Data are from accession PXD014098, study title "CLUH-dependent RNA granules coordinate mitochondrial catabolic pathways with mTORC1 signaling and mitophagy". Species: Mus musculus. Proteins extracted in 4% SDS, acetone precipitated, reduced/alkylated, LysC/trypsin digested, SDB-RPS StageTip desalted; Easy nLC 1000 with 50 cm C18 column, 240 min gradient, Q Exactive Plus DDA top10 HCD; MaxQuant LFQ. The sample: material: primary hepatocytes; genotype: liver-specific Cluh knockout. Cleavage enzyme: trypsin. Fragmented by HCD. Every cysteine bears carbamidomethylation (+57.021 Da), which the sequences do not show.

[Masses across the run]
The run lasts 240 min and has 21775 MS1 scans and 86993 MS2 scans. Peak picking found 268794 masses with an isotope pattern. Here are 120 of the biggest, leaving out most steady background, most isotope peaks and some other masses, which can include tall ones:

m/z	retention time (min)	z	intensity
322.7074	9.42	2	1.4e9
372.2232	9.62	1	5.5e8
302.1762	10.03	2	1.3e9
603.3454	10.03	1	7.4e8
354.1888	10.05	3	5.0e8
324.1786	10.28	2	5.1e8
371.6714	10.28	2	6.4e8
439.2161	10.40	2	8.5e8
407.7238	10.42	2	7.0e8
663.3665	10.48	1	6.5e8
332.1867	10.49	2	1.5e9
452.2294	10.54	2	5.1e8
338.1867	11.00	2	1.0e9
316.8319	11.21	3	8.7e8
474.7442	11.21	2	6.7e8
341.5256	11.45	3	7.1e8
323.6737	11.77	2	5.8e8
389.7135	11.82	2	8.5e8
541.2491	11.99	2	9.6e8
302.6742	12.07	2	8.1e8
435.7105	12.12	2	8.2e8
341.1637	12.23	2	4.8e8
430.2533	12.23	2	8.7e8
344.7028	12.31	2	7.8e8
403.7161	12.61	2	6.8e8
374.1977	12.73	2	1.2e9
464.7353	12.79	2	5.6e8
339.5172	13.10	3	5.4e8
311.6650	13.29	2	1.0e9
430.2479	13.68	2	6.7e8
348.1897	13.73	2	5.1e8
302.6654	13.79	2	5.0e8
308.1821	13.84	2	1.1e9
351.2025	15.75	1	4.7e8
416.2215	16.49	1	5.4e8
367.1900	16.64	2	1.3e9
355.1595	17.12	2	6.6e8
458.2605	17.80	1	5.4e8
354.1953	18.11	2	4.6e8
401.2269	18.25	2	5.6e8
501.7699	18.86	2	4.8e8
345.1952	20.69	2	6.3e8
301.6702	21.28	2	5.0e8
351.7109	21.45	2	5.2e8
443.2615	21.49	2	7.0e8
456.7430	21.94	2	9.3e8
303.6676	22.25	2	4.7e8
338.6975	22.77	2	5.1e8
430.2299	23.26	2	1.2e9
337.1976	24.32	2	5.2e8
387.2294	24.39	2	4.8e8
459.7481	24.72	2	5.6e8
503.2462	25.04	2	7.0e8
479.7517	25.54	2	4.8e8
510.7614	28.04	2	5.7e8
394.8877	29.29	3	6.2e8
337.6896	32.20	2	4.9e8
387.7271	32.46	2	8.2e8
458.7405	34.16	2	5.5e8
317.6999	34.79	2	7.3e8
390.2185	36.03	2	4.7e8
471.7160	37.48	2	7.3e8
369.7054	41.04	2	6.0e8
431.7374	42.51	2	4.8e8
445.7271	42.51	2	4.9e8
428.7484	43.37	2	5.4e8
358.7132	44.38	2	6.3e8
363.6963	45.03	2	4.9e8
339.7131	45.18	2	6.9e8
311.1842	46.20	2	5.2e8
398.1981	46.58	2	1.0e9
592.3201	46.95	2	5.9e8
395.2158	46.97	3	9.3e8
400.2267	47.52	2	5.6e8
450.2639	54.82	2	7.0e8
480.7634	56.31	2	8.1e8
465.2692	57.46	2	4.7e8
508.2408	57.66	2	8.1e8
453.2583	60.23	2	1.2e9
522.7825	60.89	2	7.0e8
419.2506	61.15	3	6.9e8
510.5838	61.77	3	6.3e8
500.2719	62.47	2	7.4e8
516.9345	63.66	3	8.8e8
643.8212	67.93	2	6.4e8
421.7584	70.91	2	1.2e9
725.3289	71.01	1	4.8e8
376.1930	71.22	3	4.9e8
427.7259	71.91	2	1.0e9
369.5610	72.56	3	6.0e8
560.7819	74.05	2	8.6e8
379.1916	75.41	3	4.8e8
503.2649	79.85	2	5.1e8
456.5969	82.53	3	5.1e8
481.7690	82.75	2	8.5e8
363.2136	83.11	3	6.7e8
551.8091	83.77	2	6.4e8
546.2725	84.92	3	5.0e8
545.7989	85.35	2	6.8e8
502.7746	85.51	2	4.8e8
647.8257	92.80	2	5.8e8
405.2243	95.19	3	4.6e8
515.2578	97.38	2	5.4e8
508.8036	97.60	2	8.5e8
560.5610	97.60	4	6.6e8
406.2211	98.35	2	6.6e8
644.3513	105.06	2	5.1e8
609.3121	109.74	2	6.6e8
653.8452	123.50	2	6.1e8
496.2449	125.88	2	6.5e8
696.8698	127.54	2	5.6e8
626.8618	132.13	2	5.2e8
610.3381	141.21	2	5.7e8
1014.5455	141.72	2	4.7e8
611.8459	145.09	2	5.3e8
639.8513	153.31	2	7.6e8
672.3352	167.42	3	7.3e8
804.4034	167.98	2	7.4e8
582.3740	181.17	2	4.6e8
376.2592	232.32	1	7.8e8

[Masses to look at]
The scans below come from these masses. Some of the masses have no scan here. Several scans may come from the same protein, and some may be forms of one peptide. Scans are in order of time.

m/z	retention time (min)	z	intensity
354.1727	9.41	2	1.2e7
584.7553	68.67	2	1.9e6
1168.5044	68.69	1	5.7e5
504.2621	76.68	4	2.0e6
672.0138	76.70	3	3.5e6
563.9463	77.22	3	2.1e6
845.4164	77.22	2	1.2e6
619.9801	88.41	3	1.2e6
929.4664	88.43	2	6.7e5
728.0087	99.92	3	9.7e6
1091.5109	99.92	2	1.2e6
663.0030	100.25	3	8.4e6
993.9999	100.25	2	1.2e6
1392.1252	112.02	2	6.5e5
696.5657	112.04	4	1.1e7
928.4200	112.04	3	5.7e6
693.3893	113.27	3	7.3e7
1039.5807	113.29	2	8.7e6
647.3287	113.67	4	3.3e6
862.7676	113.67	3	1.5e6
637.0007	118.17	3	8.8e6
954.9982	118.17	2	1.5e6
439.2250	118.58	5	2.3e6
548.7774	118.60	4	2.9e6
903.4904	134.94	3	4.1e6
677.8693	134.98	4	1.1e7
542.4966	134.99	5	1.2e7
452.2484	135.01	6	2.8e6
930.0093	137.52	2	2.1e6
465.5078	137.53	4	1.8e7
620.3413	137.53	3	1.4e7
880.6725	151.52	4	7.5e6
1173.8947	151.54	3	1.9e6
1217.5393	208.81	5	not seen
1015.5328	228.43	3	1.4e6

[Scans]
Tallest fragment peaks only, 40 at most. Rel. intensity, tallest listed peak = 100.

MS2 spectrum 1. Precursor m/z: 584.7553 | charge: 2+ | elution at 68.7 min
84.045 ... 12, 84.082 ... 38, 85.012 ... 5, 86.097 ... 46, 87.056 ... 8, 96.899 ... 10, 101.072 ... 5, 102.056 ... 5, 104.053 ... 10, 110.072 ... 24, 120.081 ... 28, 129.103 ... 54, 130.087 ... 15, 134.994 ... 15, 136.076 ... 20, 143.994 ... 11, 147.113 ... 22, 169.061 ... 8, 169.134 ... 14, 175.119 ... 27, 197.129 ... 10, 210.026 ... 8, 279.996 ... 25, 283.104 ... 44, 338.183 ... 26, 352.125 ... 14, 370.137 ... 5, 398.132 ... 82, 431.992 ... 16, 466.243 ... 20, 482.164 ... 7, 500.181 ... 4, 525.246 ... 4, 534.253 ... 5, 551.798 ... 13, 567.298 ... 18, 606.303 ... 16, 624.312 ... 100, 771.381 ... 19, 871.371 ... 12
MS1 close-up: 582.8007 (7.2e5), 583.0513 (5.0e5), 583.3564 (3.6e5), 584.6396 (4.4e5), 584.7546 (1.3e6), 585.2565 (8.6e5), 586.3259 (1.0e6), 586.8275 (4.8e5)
First choice: [Gln->pyro-Glu]-QGNDFGTQYR (almost certain, 99%)
From: Mitochondrial peptide methionine sulfoxide reductase (Msra, Q9D6Y7)
Fragment matches: a1 (84.045), imm. N (87.056), imm. Q (101.072), imm. F (120.081), imm. Y (136.076), b2 (169.061), y1 (175.119), b3 (283.104), y2 (338.183), a4 (370.137), b4 (398.132), y3 (466.243), y5-18 (606.303), y5 (624.312), y6 (771.381)

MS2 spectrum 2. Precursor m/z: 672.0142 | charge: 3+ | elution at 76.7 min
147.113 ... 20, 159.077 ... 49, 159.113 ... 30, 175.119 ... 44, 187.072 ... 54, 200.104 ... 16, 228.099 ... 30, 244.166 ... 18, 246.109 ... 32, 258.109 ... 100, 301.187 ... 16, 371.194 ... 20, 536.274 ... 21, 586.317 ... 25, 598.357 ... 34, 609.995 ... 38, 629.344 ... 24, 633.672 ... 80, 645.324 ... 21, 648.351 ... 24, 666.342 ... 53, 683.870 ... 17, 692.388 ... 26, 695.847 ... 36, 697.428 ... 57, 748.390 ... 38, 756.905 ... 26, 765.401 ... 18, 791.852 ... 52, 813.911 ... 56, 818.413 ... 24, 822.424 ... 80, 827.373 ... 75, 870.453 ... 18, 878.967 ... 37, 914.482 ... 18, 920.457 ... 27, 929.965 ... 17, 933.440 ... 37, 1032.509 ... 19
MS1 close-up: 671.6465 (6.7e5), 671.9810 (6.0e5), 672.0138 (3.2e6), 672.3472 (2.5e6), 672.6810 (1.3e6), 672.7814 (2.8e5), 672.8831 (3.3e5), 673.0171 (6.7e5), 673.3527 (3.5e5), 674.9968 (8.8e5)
First choice: DAALMEAARANNVQEVRR (highly likely, 90%)
From: Mitochondrial disaggregase (Clpb, Q60649)
Fragment matches: a2 (159.077), y1 (175.119), b2 (187.072), b3 (258.109), b4 (371.194), y15^3 (586.317), y16^3 (609.995), y17^3 (633.672), y11-17^2 (648.351), p-17^3 (666.342), y12-17^2 (683.870), y12^2 (692.388), y13-17^2 (748.390), y13^2 (756.905), y14-17^2 (813.911), y14^2 (822.424), y15-17^2 (870.453), y15^2 (878.967), y16^2 (914.482), b17^2 (920.457)

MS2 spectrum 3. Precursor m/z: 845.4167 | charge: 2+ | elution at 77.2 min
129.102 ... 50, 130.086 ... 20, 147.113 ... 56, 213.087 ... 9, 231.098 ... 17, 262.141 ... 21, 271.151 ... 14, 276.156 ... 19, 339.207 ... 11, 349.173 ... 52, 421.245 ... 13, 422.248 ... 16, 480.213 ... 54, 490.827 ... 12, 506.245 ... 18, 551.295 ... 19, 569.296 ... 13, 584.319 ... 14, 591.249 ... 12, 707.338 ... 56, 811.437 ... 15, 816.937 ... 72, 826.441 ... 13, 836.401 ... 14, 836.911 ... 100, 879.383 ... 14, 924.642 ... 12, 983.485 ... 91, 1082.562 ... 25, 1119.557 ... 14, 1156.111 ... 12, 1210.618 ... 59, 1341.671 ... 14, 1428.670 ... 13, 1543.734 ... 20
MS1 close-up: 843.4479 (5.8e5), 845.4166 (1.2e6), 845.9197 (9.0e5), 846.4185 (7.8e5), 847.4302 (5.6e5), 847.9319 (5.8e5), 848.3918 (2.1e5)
First choice: NRIAENLGDVQMSDK (almost certain, 99%)
From: Mitochondrial disaggregase (Clpb, Q60649)
Fragment matches: y1-18 (129.102), y1-17 (130.086), y1 (147.113), y2 (262.141), b2 (271.151), y3 (349.173), y4 (480.213), b5 (584.319), y5-17 (591.249), y6 (707.338), b7 (811.437), p-18^2 (836.401), p-17^2 (836.911), y8 (879.383), b9 (983.485), b10 (1082.562), b11 (1210.618), b12 (1341.671), b13 (1428.670), b14 (1543.734)

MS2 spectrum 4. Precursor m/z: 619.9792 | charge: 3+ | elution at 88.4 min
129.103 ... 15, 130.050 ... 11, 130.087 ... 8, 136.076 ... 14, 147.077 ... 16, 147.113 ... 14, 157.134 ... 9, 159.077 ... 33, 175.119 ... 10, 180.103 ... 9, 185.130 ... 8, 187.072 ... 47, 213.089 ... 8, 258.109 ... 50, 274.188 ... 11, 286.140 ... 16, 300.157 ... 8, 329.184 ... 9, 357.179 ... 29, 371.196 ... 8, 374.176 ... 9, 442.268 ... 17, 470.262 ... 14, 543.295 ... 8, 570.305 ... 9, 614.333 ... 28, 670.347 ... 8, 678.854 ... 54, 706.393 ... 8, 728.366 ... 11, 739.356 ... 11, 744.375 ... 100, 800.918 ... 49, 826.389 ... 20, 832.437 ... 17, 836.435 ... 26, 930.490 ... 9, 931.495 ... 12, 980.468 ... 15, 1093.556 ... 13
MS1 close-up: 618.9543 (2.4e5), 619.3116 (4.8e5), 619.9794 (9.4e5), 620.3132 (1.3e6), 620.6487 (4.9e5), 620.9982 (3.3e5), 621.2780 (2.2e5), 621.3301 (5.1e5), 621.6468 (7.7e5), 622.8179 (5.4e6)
Relative to scan 2, this peptide measures about 156.10 Da lighter. Recurring here: scan 2's b2, b3, b4 and y1. Shifted by that mass, divided by the ion's charge: that scan's y12^2 to 614.333 (y11^2 here), y13^2 to 678.854 (y12^2 here), y14^2 to 744.375 (y13^2 here), y15^2 to 800.918 (y14^2 here), y16^2 to 836.435 (y15^2 here).
First choice: DAALMEAARANNVQEVR (almost certain, 99%)
From: Mitochondrial disaggregase (Clpb, Q60649)
Fragment matches: int(AL-28) (157.134), a2 (159.077), y1 (175.119), int(AL) (185.130), b2 (187.072), b3 (258.109), y2 (274.188), int(VQE) (357.179), b4 (371.196), int(LME) (374.176), y9^2 (543.295), y10-17^2 (570.305), y11^2 (614.333), y12-17^2 (670.347), y12^2 (678.854), y13^2 (744.375), y14^2 (800.918), y15^2 (836.435)

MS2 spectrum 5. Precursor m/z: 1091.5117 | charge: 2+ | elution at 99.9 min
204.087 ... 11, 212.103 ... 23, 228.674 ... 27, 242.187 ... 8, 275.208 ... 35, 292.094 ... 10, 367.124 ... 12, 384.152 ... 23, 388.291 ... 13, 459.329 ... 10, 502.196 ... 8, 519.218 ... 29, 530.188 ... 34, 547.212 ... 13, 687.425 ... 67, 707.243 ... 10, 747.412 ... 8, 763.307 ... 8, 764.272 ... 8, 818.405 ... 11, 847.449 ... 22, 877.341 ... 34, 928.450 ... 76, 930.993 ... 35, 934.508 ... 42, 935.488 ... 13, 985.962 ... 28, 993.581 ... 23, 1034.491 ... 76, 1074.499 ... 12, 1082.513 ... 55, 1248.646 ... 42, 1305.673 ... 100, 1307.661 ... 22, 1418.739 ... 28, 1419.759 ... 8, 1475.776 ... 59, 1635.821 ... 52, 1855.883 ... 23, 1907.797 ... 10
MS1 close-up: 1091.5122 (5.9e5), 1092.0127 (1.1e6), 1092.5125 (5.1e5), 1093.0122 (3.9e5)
First choice: NPDGYCGLGGTGVSCPMAIKK (almost certain, 99%)
From: Mitochondrial peptide methionine sulfoxide reductase (Msra, Q9D6Y7)
Fragment matches: b2 (212.103), int(IK) (242.187), y2 (275.208), b4-17 (367.124), b4 (384.152), y3 (388.291), y4 (459.329), a5 (519.218), b5-17 (530.188), b5 (547.212), y6 (687.425), b6 (707.243), b7 (764.272), y16^2 (818.405), y7 (847.449), b8 (877.341), y18^2 (928.450), y19^2 (985.962), y20^2 (1034.491), p-18^2 (1082.513), y12 (1248.646), y13 (1305.673), y14 (1418.739), y15 (1475.776), y16 (1635.821), y18 (1855.883), b19 (1907.797)

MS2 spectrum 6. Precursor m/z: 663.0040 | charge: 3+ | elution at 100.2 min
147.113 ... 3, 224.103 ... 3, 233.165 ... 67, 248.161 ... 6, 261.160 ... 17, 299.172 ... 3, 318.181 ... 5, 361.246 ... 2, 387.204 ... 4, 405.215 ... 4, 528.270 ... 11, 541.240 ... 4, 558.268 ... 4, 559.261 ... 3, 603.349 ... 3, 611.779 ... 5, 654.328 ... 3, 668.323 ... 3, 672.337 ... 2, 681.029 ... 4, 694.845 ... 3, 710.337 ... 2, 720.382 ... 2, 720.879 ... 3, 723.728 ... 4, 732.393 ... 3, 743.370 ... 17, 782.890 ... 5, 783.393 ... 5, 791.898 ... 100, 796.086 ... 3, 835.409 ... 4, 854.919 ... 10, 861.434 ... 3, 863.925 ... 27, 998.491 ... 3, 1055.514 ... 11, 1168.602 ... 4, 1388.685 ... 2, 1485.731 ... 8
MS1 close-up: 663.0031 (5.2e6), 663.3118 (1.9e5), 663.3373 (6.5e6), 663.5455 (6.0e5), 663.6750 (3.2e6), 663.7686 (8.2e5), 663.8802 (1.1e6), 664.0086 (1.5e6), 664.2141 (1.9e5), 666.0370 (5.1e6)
First choice: FIGSPPGYIGHEEGGQLTK (almost certain, 99%)
From: Mitochondrial disaggregase (Clpb, Q60649)
Fragment matches: y1 (147.113), a2 (233.165), y2 (248.161), b2 (261.160), int(GQL) (299.172), b3 (318.181), y3 (361.246), b4-18 (387.204), b4 (405.215), y6 (603.349), y13^2 (694.845), y7 (732.393), y14^2 (743.370), y15-18^2 (782.890), y15-18^2 iso1 (783.393), y15^2 (791.898), y16^2 (835.409), y17-18^2 (854.919), y8 (861.434), y17^2 (863.925), y9 (998.491), y10 (1055.514), y11 (1168.602), y13 (1388.685), y14 (1485.731)

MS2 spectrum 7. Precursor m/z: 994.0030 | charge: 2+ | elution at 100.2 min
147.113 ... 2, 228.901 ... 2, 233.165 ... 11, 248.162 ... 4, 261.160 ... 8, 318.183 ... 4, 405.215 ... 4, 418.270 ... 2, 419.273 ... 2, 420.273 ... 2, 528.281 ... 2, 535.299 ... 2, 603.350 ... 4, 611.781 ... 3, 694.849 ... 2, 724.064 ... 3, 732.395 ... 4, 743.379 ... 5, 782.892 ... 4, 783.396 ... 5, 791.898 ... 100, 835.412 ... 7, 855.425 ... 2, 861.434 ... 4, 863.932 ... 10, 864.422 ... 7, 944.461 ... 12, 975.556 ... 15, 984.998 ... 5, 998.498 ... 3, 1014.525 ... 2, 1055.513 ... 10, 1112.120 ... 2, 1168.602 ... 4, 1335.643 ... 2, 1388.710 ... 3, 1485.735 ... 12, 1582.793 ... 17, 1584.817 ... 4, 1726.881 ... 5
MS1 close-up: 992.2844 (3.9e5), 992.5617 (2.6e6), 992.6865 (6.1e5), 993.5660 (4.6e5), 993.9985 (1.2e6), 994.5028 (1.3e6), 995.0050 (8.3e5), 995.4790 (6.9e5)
Same neutral mass as scan 6, in a different charge state and at about the same time. Shared peaks include scan 6's y10, y11, y13^2, y14, y14^2, y15^2, y16^2 and y17^2.
First choice: FIGSPPGYIGHEEGGQLTK (almost certain, 99%)
From: Mitochondrial disaggregase (Clpb, Q60649)
Fragment matches: y1 (147.113), a2 (233.165), y2 (248.162), b2 (261.160), b3 (318.183), b4 (405.215), int(PPGYI) (528.281), y6 (603.350), y13^2 (694.849), y7 (732.395), y14^2 (743.379), y15-18^2 (782.892), y15-17^2 (783.396), y15^2 (791.898), y16^2 (835.412), y17-17^2 (855.425), y8 (861.434), y17^2 (863.932), p-18^2 (984.998), y9 (998.498), y10 (1055.513), y11 (1168.602), y14 (1485.735), y15 (1582.793)

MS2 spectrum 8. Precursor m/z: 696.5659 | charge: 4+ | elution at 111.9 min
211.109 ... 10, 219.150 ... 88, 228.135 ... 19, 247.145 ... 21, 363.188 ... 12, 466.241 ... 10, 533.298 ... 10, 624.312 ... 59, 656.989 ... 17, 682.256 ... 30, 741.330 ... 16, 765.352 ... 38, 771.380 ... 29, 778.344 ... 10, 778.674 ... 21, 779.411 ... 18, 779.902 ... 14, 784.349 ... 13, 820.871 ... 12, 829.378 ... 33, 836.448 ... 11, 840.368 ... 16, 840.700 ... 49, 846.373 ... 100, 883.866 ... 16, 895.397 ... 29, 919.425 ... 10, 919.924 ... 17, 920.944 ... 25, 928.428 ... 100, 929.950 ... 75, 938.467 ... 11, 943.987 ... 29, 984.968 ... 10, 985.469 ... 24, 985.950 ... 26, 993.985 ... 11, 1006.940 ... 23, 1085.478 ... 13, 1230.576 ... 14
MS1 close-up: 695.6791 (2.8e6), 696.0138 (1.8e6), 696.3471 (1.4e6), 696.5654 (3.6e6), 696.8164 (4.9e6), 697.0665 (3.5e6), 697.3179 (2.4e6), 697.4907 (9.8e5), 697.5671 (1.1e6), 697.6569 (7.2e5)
Against scan 1, the neutral mass is about 1614.74 Da heavier. Recurring here: that scan's y3, y5 and y6.
First choice: VFWENHDPTQGMRQGNDFGTQYR (almost certain, 99%)
From: Mitochondrial peptide methionine sulfoxide reductase (Msra, Q9D6Y7)
Fragment matches: a2 (219.150), b2 (247.145), y3 (466.241), y5 (624.312), y19^3 (741.330), y13^2 (765.352), y6 (771.380), y20^3 (784.349), y14-17^2 (820.871), y14^2 (829.378), y21^3 (846.373), y22^3 (895.397), y16-18^2 (919.425), y16-17^2 (919.924), y16^2 (928.428), y17^2 (985.950), b17^2 (1006.940)

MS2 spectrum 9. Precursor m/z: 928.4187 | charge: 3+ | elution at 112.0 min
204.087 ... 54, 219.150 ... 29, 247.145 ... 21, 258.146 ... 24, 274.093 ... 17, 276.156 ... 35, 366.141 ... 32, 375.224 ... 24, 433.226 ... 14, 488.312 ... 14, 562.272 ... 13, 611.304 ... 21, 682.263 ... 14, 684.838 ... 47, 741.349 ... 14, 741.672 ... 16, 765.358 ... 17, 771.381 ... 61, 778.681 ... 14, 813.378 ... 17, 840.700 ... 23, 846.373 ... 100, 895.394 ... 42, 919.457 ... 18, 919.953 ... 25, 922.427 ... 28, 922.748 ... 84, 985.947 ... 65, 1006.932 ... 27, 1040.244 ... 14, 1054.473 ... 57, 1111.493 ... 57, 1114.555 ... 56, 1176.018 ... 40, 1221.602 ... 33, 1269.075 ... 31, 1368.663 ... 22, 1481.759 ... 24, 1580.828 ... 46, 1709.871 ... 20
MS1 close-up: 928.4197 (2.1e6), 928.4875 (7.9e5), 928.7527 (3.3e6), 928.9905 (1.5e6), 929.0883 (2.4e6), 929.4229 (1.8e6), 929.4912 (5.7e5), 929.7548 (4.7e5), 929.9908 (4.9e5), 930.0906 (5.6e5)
Same neutral mass as scan 8, at another charge and at about the same time. Recurring here: scan 8's b2, b17^2, y6, y13^2, y17^2, y21^3 and y22^3.
First choice: VFWENHDPTQGMRQGNDFGTQYR (highly likely, 90%)
From: Mitochondrial peptide methionine sulfoxide reductase (Msra, Q9D6Y7)
Fragment matches: a2 (219.150), b2 (247.145), b3 (433.226), b4 (562.272), y13^2 (765.358), y6 (771.381), b6 (813.378), y21^3 (846.373), y22^3 (895.394), p-18^3 (922.427), p-17^3 (922.748), y17^2 (985.947), b17^2 (1006.932), y18^2 (1054.473), y19^2 (1111.493), y20^2 (1176.018), y21^2 (1269.075)

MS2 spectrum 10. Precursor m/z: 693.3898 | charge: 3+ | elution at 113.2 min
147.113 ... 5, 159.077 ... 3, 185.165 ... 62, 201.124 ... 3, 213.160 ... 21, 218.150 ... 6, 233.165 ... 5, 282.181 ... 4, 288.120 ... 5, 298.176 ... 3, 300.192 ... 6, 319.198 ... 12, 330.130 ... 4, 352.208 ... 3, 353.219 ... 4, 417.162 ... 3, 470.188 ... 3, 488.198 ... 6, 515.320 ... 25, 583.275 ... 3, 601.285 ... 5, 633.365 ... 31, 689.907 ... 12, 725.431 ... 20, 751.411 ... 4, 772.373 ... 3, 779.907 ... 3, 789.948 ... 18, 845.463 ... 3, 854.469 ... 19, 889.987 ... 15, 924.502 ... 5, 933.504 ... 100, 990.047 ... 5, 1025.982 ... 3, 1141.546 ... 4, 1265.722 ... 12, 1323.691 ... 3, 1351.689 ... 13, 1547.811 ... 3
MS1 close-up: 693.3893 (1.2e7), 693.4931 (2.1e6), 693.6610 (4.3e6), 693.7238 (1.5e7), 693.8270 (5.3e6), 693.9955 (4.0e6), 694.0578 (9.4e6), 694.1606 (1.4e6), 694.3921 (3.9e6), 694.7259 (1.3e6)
First choice: VISAEEALPGRTEPIPVTAK (almost certain, 99%)
From: Mitochondrial peptide methionine sulfoxide reductase (Msra, Q9D6Y7)
Fragment matches: y1 (147.113), int(SA) (159.077), a2 (185.165), y2-17 (201.124), b2 (213.160), y2 (218.150), b3-18 (282.181), int(SAE) (288.120), int(PVT) (298.176), b3 (300.192), y3 (319.198), int(AEE) (330.130), b4-18 (353.219), int(SAEE) (417.162), y5 (515.320), y12^2 (633.365), y13^2 (689.907), y14^2 (725.431), y15^2 (789.948), y16-18^2 (845.463), y16^2 (854.469), y17^2 (889.987), y18-18^2 (924.502), y18^2 (933.504), y19^2 (990.047), y12 (1265.722)

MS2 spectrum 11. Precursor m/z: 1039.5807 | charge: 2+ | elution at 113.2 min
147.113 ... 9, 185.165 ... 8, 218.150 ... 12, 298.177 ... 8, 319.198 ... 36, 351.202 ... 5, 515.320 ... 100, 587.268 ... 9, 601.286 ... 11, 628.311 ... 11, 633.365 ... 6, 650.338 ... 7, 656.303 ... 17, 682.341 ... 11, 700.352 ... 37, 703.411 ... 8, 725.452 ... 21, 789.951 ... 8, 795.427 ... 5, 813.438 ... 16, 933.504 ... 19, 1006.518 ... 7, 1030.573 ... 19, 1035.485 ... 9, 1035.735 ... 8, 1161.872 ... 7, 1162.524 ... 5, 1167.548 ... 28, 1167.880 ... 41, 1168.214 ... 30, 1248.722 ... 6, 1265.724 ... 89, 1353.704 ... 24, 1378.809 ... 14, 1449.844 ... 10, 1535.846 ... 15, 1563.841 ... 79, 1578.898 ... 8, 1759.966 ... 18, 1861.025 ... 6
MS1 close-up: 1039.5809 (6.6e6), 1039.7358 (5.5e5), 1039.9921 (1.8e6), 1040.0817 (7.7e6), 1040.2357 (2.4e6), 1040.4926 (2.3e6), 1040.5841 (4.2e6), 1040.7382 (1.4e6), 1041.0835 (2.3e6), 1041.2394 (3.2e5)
The same neutral mass as scan 10, in a different charge state and at about the same time. The peaks in common include that scan's y1, y2, y3, y5, y12, y12^2, y15^2 and y18^2.
First choice: VISAEEALPGRTEPIPVTAK (almost certain, 99%)
From: Mitochondrial peptide methionine sulfoxide reductase (Msra, Q9D6Y7)
Fragment matches: y1 (147.113), a2 (185.165), y2 (218.150), int(PVT) (298.177), y3 (319.198), y5 (515.320), y12^2 (633.365), b7-18 (682.341), b7 (700.352), y7 (725.452), y15^2 (789.951), b8-18 (795.427), b8 (813.438), y18^2 (933.504), p-18^2 (1030.573), y12 (1265.724), b13 (1353.704), y13 (1378.809), y14 (1449.844), a15 (1535.846), b15 (1563.841), y15 (1578.898), b17 (1759.966), b18 (1861.025)

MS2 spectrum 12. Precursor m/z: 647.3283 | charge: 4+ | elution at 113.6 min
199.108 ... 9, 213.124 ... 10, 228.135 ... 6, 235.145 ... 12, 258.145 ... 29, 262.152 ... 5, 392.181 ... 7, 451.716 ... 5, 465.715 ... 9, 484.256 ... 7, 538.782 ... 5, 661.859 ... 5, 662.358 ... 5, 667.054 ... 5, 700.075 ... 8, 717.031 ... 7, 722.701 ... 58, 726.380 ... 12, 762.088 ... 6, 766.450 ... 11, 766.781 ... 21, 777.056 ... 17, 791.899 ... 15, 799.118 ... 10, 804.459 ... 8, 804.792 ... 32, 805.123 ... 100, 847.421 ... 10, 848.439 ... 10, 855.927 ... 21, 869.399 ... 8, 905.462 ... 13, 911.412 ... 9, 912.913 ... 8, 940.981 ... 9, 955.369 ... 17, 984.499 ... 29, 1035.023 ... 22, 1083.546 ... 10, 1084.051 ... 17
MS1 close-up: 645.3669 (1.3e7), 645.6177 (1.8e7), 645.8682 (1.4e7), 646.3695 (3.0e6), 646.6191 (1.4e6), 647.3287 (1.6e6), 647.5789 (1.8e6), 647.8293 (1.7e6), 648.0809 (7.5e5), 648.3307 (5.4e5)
First choice: SAVYPTSAVQMEAALRSKEEYQK (almost certain, 99%)
From: Mitochondrial peptide methionine sulfoxide reductase (Msra, Q9D6Y7)
Fragment matches: int(PT) (199.108), int(VQ) (228.135), b3 (258.145), y11^2 (661.859), y11^2 iso1 (662.358), b20^3 (717.031), y19^3 (722.701), y12^2 (726.380), y20^3 (777.056), y13^2 (791.899), y14-17^2 (847.421), y14^2 (855.927), y15^2 (905.462), y16^2 (940.981), y17^2 (984.499), y18^2 (1035.023), y19^2 (1083.546), y19^2 iso1 (1084.051)

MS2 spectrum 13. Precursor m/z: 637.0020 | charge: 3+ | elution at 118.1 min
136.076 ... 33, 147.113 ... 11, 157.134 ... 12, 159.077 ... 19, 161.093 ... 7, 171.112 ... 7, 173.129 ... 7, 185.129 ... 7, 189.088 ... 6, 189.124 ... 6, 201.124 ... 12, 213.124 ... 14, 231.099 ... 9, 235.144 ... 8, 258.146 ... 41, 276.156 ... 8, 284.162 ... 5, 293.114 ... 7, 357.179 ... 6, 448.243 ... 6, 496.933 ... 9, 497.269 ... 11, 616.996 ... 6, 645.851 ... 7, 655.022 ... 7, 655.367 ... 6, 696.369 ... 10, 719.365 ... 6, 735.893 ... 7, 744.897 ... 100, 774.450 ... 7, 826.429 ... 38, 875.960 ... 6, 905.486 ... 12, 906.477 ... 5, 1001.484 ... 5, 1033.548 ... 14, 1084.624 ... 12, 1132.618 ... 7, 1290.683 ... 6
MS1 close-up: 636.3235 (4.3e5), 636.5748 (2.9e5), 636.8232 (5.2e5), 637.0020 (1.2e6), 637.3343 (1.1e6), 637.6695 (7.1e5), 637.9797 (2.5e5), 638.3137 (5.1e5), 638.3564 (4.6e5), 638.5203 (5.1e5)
Relative to scan 12, the neutral mass is about 677.30 Da lighter. The peaks in common include scan 12's b3. Shifted by that mass, divided by the ion's charge: that scan's y17^2 to 645.851 (y12^2 here), y18^2 to 696.369 (y13^2 here), y19^2 to 744.897 (y14^2 here).
First choice: SAVYPTSAVQMEAALRSK (almost certain, 99%)
From: Mitochondrial peptide methionine sulfoxide reductase (Msra, Q9D6Y7)
Fragment matches: imm. Y (136.076), y1 (147.113), int(AL-28) (157.134), b2 (159.077), int(TS-28) (161.093), int(AV) (171.112), int(AL) (185.129), int(TS) (189.088), b3 (258.146), int(PTSA) (357.179), y12^2 (645.851), y13^2 (696.369), y14-18^2 (735.893), y14^2 (744.897), y7 (774.450), y15^2 (826.429), y16^2 (875.960), y8 (905.486), y9 (1033.548), y10 (1132.618), y12 (1290.683)

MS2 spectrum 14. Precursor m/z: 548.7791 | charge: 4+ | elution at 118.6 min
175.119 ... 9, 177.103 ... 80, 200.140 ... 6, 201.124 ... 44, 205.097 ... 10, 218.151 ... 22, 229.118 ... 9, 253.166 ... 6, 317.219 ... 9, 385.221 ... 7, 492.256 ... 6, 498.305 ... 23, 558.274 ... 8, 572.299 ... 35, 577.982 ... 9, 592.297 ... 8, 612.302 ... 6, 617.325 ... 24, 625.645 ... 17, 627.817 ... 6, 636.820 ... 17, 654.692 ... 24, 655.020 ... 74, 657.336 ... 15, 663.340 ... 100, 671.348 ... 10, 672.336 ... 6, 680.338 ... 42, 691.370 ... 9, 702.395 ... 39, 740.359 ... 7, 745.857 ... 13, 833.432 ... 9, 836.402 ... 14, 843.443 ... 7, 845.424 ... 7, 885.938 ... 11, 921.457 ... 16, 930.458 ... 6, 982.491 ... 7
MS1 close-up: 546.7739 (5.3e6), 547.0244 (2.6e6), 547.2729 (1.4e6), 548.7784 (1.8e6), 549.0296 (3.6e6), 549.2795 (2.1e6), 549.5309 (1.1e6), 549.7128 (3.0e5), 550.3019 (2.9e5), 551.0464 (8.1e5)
First choice: GFIRLDMSEFQERHEVAK (highly likely, 90%)
From: Mitochondrial disaggregase (Clpb, Q60649)
Fragment matches: a2 (177.103), y2-18 (200.140), y2-17 (201.124), b2 (205.097), y2 (218.151), int(LD) (229.118), y3 (317.219), int(RLD) (385.221), int(IRLD) (498.305), y9^2 (572.299), y15^3 (625.645), y10-18^2 (627.817), y10^2 (636.820), y16^3 (663.340), y11^2 (680.338), b6 (702.395), y12^2 (745.857), b7 (833.432)

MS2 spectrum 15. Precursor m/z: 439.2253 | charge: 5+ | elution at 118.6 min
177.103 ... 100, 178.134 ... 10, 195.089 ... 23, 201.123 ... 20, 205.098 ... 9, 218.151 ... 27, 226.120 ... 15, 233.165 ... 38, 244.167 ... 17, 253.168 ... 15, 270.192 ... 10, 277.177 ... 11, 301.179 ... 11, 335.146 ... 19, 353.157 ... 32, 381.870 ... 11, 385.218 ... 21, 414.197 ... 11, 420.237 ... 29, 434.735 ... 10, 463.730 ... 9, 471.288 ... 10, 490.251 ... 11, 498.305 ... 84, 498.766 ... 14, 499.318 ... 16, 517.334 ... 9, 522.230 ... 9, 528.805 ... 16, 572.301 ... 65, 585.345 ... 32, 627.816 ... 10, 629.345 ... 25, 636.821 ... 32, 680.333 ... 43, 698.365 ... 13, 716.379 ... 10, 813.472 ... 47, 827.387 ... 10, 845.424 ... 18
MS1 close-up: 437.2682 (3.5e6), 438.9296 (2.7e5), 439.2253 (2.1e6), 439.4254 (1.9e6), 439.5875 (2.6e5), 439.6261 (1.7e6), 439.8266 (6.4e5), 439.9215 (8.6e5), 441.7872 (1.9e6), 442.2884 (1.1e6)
The same neutral mass as scan 14, at another charge and at about the same time. The peaks in common include scan 14's b2, y2, y9^2, y10^2 and y11^2.
First choice: GFIRLDMSEFQERHEVAK (highly likely, 90%)
From: Mitochondrial disaggregase (Clpb, Q60649)
Fragment matches: a2 (177.103), y2-17 (201.123), b2 (205.098), y2 (218.151), y9^3 (381.870), int(RLD) (385.218), y7^2 (434.735), y8-17^2 (490.251), int(IRLD) (498.305), y8^2 (498.766), y9^2 (572.301), y10-18^2 (627.816), y10^2 (636.821), y11^2 (680.333)

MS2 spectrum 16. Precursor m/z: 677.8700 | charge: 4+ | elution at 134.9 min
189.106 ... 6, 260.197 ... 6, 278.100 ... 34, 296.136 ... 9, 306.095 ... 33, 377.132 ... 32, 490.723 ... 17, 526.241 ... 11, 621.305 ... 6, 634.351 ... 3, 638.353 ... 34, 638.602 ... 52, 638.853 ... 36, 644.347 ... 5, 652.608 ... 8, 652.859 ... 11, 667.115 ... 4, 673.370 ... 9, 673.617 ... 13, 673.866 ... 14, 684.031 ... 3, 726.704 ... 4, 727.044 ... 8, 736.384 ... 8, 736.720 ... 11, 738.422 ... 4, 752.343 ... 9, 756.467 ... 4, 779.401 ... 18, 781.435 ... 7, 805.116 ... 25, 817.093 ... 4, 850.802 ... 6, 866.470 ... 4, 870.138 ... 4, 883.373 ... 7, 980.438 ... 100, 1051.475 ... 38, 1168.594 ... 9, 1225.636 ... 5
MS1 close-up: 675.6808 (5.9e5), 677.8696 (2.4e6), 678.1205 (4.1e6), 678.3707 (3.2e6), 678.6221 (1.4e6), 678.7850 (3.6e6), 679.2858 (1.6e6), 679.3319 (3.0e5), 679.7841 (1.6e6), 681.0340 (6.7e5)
First choice: TGHAEVVRVVYRPEHISFEELLK (highly likely, 90%)
From: Mitochondrial peptide methionine sulfoxide reductase (Msra, Q9D6Y7)
Fragment matches: y2 (260.197), b3 (296.136), y21^4 (638.353), y21^4 iso1 (638.602), y21^4 iso2 (638.853), b17^3 (644.347), y22^4 (652.608), y22^4 iso1 (652.859), p-18^4 (673.370), p-17^4 (673.617), p-17^4 iso1 (673.866), b19^3 (736.384), b19^3 iso1 (736.720), y18^3 (738.422), b20^3 (779.401), y19^3 (781.435), y20^3 (805.116), b21^3 (817.093), y21^3 (850.802), b20^2 (1168.594)

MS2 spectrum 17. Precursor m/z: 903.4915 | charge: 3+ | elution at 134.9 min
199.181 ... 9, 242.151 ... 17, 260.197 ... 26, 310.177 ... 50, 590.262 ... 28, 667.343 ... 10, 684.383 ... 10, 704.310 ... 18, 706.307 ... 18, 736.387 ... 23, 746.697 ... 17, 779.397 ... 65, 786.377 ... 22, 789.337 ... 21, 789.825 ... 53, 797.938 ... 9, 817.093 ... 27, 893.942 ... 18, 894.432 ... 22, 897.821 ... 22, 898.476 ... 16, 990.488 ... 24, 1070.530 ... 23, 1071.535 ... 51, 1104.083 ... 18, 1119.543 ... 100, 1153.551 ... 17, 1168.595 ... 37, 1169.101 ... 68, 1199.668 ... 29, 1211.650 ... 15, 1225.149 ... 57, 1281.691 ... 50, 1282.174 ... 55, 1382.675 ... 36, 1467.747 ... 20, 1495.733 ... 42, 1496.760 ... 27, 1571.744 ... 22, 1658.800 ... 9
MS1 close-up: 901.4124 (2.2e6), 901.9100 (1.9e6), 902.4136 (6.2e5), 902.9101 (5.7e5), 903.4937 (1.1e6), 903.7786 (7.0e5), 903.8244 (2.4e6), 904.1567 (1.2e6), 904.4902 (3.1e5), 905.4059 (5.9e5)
First choice: TGHAEVVRVVYRPEHISFEELLK (highly likely, 90%)
From: Mitochondrial peptide methionine sulfoxide reductase (Msra, Q9D6Y7)
Fragment matches: y2 (260.197), b12^2 (684.383), p-17^3 (897.821), b19^2 (1104.083), b20^2 (1168.595), b20^2 iso1 (1169.101), b11 (1211.650), b21^2 (1225.149), b22^2 (1281.691)

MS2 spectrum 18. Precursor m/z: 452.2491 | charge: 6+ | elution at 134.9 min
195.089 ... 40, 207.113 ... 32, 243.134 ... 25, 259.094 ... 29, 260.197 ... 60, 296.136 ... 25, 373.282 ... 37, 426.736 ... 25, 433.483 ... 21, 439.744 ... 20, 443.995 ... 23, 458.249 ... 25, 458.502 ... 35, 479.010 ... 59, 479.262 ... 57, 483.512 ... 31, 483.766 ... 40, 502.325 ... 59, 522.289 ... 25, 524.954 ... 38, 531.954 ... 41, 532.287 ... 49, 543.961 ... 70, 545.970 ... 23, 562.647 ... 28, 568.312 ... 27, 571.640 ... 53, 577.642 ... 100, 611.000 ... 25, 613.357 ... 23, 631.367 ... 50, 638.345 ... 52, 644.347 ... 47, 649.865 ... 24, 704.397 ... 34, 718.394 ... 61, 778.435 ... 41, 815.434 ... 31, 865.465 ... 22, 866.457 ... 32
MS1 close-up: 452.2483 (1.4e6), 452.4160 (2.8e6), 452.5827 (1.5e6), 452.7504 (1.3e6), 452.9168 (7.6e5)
Same neutral mass as scan 16, in a different charge state and at about the same time. Shared peaks include that scan's b3, b17^3 and y2.
First choice: TGHAEVVRVVYRPEHISFEELLK (highly likely, 90%)
From: Mitochondrial peptide methionine sulfoxide reductase (Msra, Q9D6Y7)
Fragment matches: y2 (260.197), b3 (296.136), y3 (373.282), y4 (502.325), b14^3 (531.954), b14^3 iso1 (532.287), b15^3 (577.642), y5-18 (613.357), y5 (631.367), b17^3 (644.347), y6 (778.435), y7 (865.465)

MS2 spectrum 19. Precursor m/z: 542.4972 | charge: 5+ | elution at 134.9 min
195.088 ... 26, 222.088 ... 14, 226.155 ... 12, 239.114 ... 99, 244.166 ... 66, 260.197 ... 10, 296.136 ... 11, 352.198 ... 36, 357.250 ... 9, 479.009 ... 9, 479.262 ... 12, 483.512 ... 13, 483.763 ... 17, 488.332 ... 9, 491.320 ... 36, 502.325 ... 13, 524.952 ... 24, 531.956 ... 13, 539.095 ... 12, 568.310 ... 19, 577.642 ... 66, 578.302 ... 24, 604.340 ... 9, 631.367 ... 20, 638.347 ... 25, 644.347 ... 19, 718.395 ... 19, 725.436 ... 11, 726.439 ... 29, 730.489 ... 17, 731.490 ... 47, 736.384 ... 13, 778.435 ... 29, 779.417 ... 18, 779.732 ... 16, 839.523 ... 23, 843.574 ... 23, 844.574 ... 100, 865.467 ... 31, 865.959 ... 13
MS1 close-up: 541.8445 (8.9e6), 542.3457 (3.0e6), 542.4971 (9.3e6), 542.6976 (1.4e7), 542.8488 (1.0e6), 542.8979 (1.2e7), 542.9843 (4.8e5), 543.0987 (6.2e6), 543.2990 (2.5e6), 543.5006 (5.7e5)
The same neutral mass as scan 16, at another charge and at about the same time. Shared peaks include scan 16's b3, b17^3, b19^3 and y2.
First choice: TGHAEVVRVVYRPEHISFEELLK (highly likely, 85%); other (less likely, 15%)
From: Mitochondrial peptide methionine sulfoxide reductase (Msra, Q9D6Y7)
Fragment matches: y2 (260.197), b3 (296.136), y4 (502.325), b14^3 (531.956), p-17^5 (539.095), b15^3 (577.642), y5 (631.367), b17^3 (644.347), b19^3 (736.384), y6 (778.435), y7 (865.467), b15^2 (865.959)
Probable second peptide in the scan: THILLFLPK/2 at m/z 541.34, with b2 (239.114), y2 (244.166), b3 (352.198), y3 (357.250), b6 (725.436), y6 (730.489), y7 (843.574)

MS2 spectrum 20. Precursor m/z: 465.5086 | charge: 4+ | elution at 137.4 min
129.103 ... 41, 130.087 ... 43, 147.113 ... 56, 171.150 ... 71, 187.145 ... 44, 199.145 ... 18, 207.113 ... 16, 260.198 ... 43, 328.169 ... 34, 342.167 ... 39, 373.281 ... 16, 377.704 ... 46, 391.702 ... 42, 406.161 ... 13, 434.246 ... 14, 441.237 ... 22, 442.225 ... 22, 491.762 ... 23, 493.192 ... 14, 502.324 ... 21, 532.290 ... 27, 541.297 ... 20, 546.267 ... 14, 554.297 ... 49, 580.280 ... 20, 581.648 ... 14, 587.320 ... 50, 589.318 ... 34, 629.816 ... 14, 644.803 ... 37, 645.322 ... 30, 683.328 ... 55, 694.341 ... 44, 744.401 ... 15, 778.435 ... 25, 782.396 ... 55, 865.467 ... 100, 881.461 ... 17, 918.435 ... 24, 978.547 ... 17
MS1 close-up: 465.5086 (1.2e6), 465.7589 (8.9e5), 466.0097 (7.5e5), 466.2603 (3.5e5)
Relative to scan 19, this peptide measures about 849.44 Da lighter. Shared peaks include scan 19's y2, y4, y6 and y7. Moved by the same mass, divided by the ion's charge: that scan's b15^2 to 441.237 (b7^2 here).
First choice: VVYRPEHISFEELLK (almost certain, 99%)
From: Mitochondrial peptide methionine sulfoxide reductase (Msra, Q9D6Y7)
Fragment matches: y1-18 (129.103), y1-17 (130.087), y1 (147.113), a2 (171.150), y3^2 (187.145), b2 (199.145), y2 (260.198), y3 (373.281), int(FEE) (406.161), b7^2 (441.237), int(SFEE) (493.192), y4 (502.324), b9-18^2 (532.290), b9^2 (541.297), int(YRPE) (546.267), y13^3 (554.297), y14^3 (587.320), b6 (744.401), y6 (778.435), y7 (865.467), b7 (881.461), y8 (978.547)

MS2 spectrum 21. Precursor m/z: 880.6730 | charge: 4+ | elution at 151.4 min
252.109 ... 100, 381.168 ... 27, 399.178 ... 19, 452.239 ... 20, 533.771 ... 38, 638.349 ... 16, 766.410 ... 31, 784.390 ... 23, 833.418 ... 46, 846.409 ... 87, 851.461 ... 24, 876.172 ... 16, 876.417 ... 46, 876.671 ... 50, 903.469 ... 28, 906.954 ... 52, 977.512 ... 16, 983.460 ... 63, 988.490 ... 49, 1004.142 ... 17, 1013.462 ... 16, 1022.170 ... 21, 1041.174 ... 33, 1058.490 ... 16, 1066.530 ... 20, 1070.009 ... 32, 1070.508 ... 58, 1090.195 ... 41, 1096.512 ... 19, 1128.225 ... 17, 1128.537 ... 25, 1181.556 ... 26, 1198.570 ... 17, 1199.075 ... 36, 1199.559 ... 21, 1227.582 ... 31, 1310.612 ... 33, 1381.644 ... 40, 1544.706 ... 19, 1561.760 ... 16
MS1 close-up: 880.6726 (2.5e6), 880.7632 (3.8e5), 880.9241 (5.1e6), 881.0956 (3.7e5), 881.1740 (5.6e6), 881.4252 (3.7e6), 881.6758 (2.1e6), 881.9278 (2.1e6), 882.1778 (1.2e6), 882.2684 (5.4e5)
First choice: HNFGPITTDIREGQVFYYAEDYHQQYLSK (almost certain, 99%)
From: Mitochondrial peptide methionine sulfoxide reductase (Msra, Q9D6Y7)
Fragment matches: b2 (252.109), b3-18 (381.168), b3 (399.178), y7^2 (452.239), y8^2 (533.771), y5 (638.349), y6 (766.410), b15^2 (833.418), y20^3 (846.409), p-18^4 (876.172), p-17^4 (876.417), p-17^4 iso1 (876.671), y7 (903.469), b16^2 (906.954), b9 (983.460), b17^2 (988.490), b25^3 (1004.142), y25^3 (1022.170), y26^3 (1041.174), b26^3 (1058.490), y8 (1066.530), b18^2 (1070.009), b18^2 iso1 (1070.508), y27^3 (1090.195), y28^3 (1128.225), y9 (1181.556), b21^2 (1227.582), y10 (1310.612), y11 (1381.644), y12 (1544.706)

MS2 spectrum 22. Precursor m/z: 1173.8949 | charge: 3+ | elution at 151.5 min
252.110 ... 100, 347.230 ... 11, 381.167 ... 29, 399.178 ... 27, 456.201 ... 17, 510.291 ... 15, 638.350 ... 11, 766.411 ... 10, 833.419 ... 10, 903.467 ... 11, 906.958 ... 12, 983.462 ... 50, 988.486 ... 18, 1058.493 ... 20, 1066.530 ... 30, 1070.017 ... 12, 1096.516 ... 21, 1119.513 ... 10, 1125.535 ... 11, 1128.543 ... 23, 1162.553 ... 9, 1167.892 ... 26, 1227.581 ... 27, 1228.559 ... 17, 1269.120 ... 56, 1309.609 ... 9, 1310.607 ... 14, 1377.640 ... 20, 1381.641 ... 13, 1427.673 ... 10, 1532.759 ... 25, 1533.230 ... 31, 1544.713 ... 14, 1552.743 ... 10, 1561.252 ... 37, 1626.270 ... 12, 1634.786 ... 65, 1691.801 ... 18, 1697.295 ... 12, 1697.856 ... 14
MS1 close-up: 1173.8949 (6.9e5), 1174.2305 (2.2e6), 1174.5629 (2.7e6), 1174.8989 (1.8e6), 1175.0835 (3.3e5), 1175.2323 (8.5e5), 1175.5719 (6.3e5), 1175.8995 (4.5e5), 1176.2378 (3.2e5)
The same neutral mass as scan 21, at another charge and at about the same time. Shared peaks include scan 21's b21^2, y5, y6, y7, y8, y10, y11 and y12.
First choice: HNFGPITTDIREGQVFYYAEDYHQQYLSK (almost certain, 99%)
From: Mitochondrial peptide methionine sulfoxide reductase (Msra, Q9D6Y7)
Fragment matches: b2 (252.110), y3 (347.230), b3-18 (381.167), b3 (399.178), b4 (456.201), y4 (510.291), y5 (638.350), y6 (766.411), b15^2 (833.419), y7 (903.467), b16^2 (906.958), b9 (983.462), b17^2 (988.486), y8 (1066.530), b18^2 (1070.017), b19-18^2 (1096.516), p-18^3 (1167.892), b21^2 (1227.581), y20^2 (1269.120), y10 (1310.607), b23^2 (1377.640), y11 (1381.641), y23^2 (1427.673), y25^2 (1532.759), y12 (1544.713), y26-17^2 (1552.743), y26^2 (1561.252), y27-17^2 (1626.270), y27^2 (1634.786), y28^2 (1691.801)

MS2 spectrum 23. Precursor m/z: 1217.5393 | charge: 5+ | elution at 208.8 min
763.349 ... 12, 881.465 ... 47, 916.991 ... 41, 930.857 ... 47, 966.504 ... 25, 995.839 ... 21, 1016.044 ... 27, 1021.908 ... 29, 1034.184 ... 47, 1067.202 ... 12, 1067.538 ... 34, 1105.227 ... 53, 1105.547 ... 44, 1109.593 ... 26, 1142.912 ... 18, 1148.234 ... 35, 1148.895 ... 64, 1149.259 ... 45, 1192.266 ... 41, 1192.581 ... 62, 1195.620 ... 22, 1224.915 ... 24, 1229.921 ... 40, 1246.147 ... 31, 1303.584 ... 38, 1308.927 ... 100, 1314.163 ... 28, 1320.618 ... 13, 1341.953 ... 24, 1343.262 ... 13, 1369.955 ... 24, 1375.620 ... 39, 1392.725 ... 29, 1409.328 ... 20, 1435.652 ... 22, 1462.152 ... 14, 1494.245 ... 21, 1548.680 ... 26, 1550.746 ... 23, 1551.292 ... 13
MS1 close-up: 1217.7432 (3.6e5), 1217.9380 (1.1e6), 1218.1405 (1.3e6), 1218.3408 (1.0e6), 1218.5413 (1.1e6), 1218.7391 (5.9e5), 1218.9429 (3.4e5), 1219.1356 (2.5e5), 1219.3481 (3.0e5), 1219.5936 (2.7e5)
First choice: none found

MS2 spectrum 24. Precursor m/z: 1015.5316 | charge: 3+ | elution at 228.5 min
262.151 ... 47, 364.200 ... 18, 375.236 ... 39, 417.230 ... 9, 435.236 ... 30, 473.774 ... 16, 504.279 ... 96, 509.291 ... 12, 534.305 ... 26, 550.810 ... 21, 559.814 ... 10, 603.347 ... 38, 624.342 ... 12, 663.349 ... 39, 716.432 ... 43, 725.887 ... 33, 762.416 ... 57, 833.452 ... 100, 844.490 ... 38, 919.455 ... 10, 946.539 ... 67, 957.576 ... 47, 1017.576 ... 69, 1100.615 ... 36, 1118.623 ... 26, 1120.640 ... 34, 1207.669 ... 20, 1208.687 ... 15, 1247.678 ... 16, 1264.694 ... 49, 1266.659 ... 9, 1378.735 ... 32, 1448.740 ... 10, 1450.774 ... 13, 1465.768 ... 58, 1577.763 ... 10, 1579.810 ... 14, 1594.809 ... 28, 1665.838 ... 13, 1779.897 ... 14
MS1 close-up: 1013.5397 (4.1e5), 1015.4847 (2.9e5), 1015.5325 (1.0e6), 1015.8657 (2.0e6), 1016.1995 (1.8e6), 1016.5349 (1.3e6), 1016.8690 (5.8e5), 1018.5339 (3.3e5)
First choice: [Formyl]-VVHAVEVALATFNAESNGSYLQLVEISR (more likely than not, 80%); other (less likely, 20%)
From: Alpha-2-HS-glycoprotein (AHSG, P12763, Bos taurus), a common contaminant, if the peptide is right
Fragment matches: y2 (262.151), b3 (364.200), y3 (375.236), b8^2 (417.230), b4 (435.236), b9^2 (473.774), y4 (504.279), b10^2 (509.291), b5 (534.305), b11-18^2 (550.810), b11^2 (559.814), y5 (603.347), b12-18^2 (624.342), b6 (663.349), y6 (716.432), b14^2 (725.887), b7 (762.416), b8 (833.452), y7 (844.490), b18^2 (919.455), b9 (946.539), y8 (957.576), b10 (1017.576), b11-18 (1100.615), b11 (1118.623), y9 (1120.640), y10 (1207.669), b12-18 (1247.678), y11 (1264.694), y12 (1378.735), y13-17 (1448.740), b14 (1450.774), y13 (1465.768), b15 (1579.810), y14 (1594.809), y15 (1665.838), y16 (1779.897)

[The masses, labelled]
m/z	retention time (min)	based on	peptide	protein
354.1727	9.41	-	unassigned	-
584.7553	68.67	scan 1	[Gln->pyro-Glu]-QGNDFGTQYR	Msra
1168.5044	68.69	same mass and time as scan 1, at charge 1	[Gln->pyro-Glu]-QGNDFGTQYR	Msra
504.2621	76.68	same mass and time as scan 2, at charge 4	DAALMEAARANNVQEVRR	Clpb
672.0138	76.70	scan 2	DAALMEAARANNVQEVRR	Clpb
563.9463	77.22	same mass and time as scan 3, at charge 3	NRIAENLGDVQMSDK	Clpb
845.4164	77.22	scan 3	NRIAENLGDVQMSDK	Clpb
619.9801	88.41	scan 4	DAALMEAARANNVQEVR	Clpb
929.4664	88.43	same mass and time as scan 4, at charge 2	DAALMEAARANNVQEVR	Clpb
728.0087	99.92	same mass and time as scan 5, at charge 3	NPDGYCGLGGTGVSCPMAIKK	Msra
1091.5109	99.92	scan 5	NPDGYCGLGGTGVSCPMAIKK	Msra
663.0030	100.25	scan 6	FIGSPPGYIGHEEGGQLTK	Clpb
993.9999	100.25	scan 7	FIGSPPGYIGHEEGGQLTK	Clpb
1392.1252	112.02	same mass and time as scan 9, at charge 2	VFWENHDPTQGMRQGNDFGTQYR	Msra
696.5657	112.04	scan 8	VFWENHDPTQGMRQGNDFGTQYR	Msra
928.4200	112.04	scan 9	VFWENHDPTQGMRQGNDFGTQYR	Msra
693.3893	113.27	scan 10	VISAEEALPGRTEPIPVTAK	Msra
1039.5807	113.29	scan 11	VISAEEALPGRTEPIPVTAK	Msra
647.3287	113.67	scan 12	SAVYPTSAVQMEAALRSKEEYQK	Msra
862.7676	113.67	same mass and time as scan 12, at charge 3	SAVYPTSAVQMEAALRSKEEYQK	Msra
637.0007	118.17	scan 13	SAVYPTSAVQMEAALRSK	Msra
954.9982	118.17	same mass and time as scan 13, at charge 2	SAVYPTSAVQMEAALRSK	Msra
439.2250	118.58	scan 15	GFIRLDMSEFQERHEVAK	Clpb
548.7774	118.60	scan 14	GFIRLDMSEFQERHEVAK	Clpb
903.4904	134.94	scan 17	TGHAEVVRVVYRPEHISFEELLK	Msra
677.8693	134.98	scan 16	TGHAEVVRVVYRPEHISFEELLK	Msra
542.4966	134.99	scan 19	TGHAEVVRVVYRPEHISFEELLK	Msra
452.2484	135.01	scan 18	TGHAEVVRVVYRPEHISFEELLK	Msra
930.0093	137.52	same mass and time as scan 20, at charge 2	VVYRPEHISFEELLK	Msra
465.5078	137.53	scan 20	VVYRPEHISFEELLK	Msra
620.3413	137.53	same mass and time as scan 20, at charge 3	VVYRPEHISFEELLK	Msra
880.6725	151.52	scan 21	HNFGPITTDIREGQVFYYAEDYHQQYLSK	Msra
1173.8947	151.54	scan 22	HNFGPITTDIREGQVFYYAEDYHQQYLSK	Msra
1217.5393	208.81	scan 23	unassigned	-
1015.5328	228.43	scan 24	[Formyl]-VVHAVEVALATFNAESNGSYLQLVEISR (uncertain)	AHSG of Bos taurus, a contaminant, if the peptide is right

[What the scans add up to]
- Scans 1, 5, 8, 9, 10, 11, 12, 13, 16, 17, 18, 19, 20, 21 and 22: 9 peptides of Mitochondrial peptide methionine sulfoxide reductase (Msra, Q9D6Y7). These scans cover residues 28-47, 111-179 and 184-233 of its 233 residues.
- Scans 2, 3, 4, 6, 7, 14 and 15: 5 peptides of Mitochondrial disaggregase (Clpb, Q60649). These scans cover residues 135-152, 375-411 and 489-503 of its 677 residues.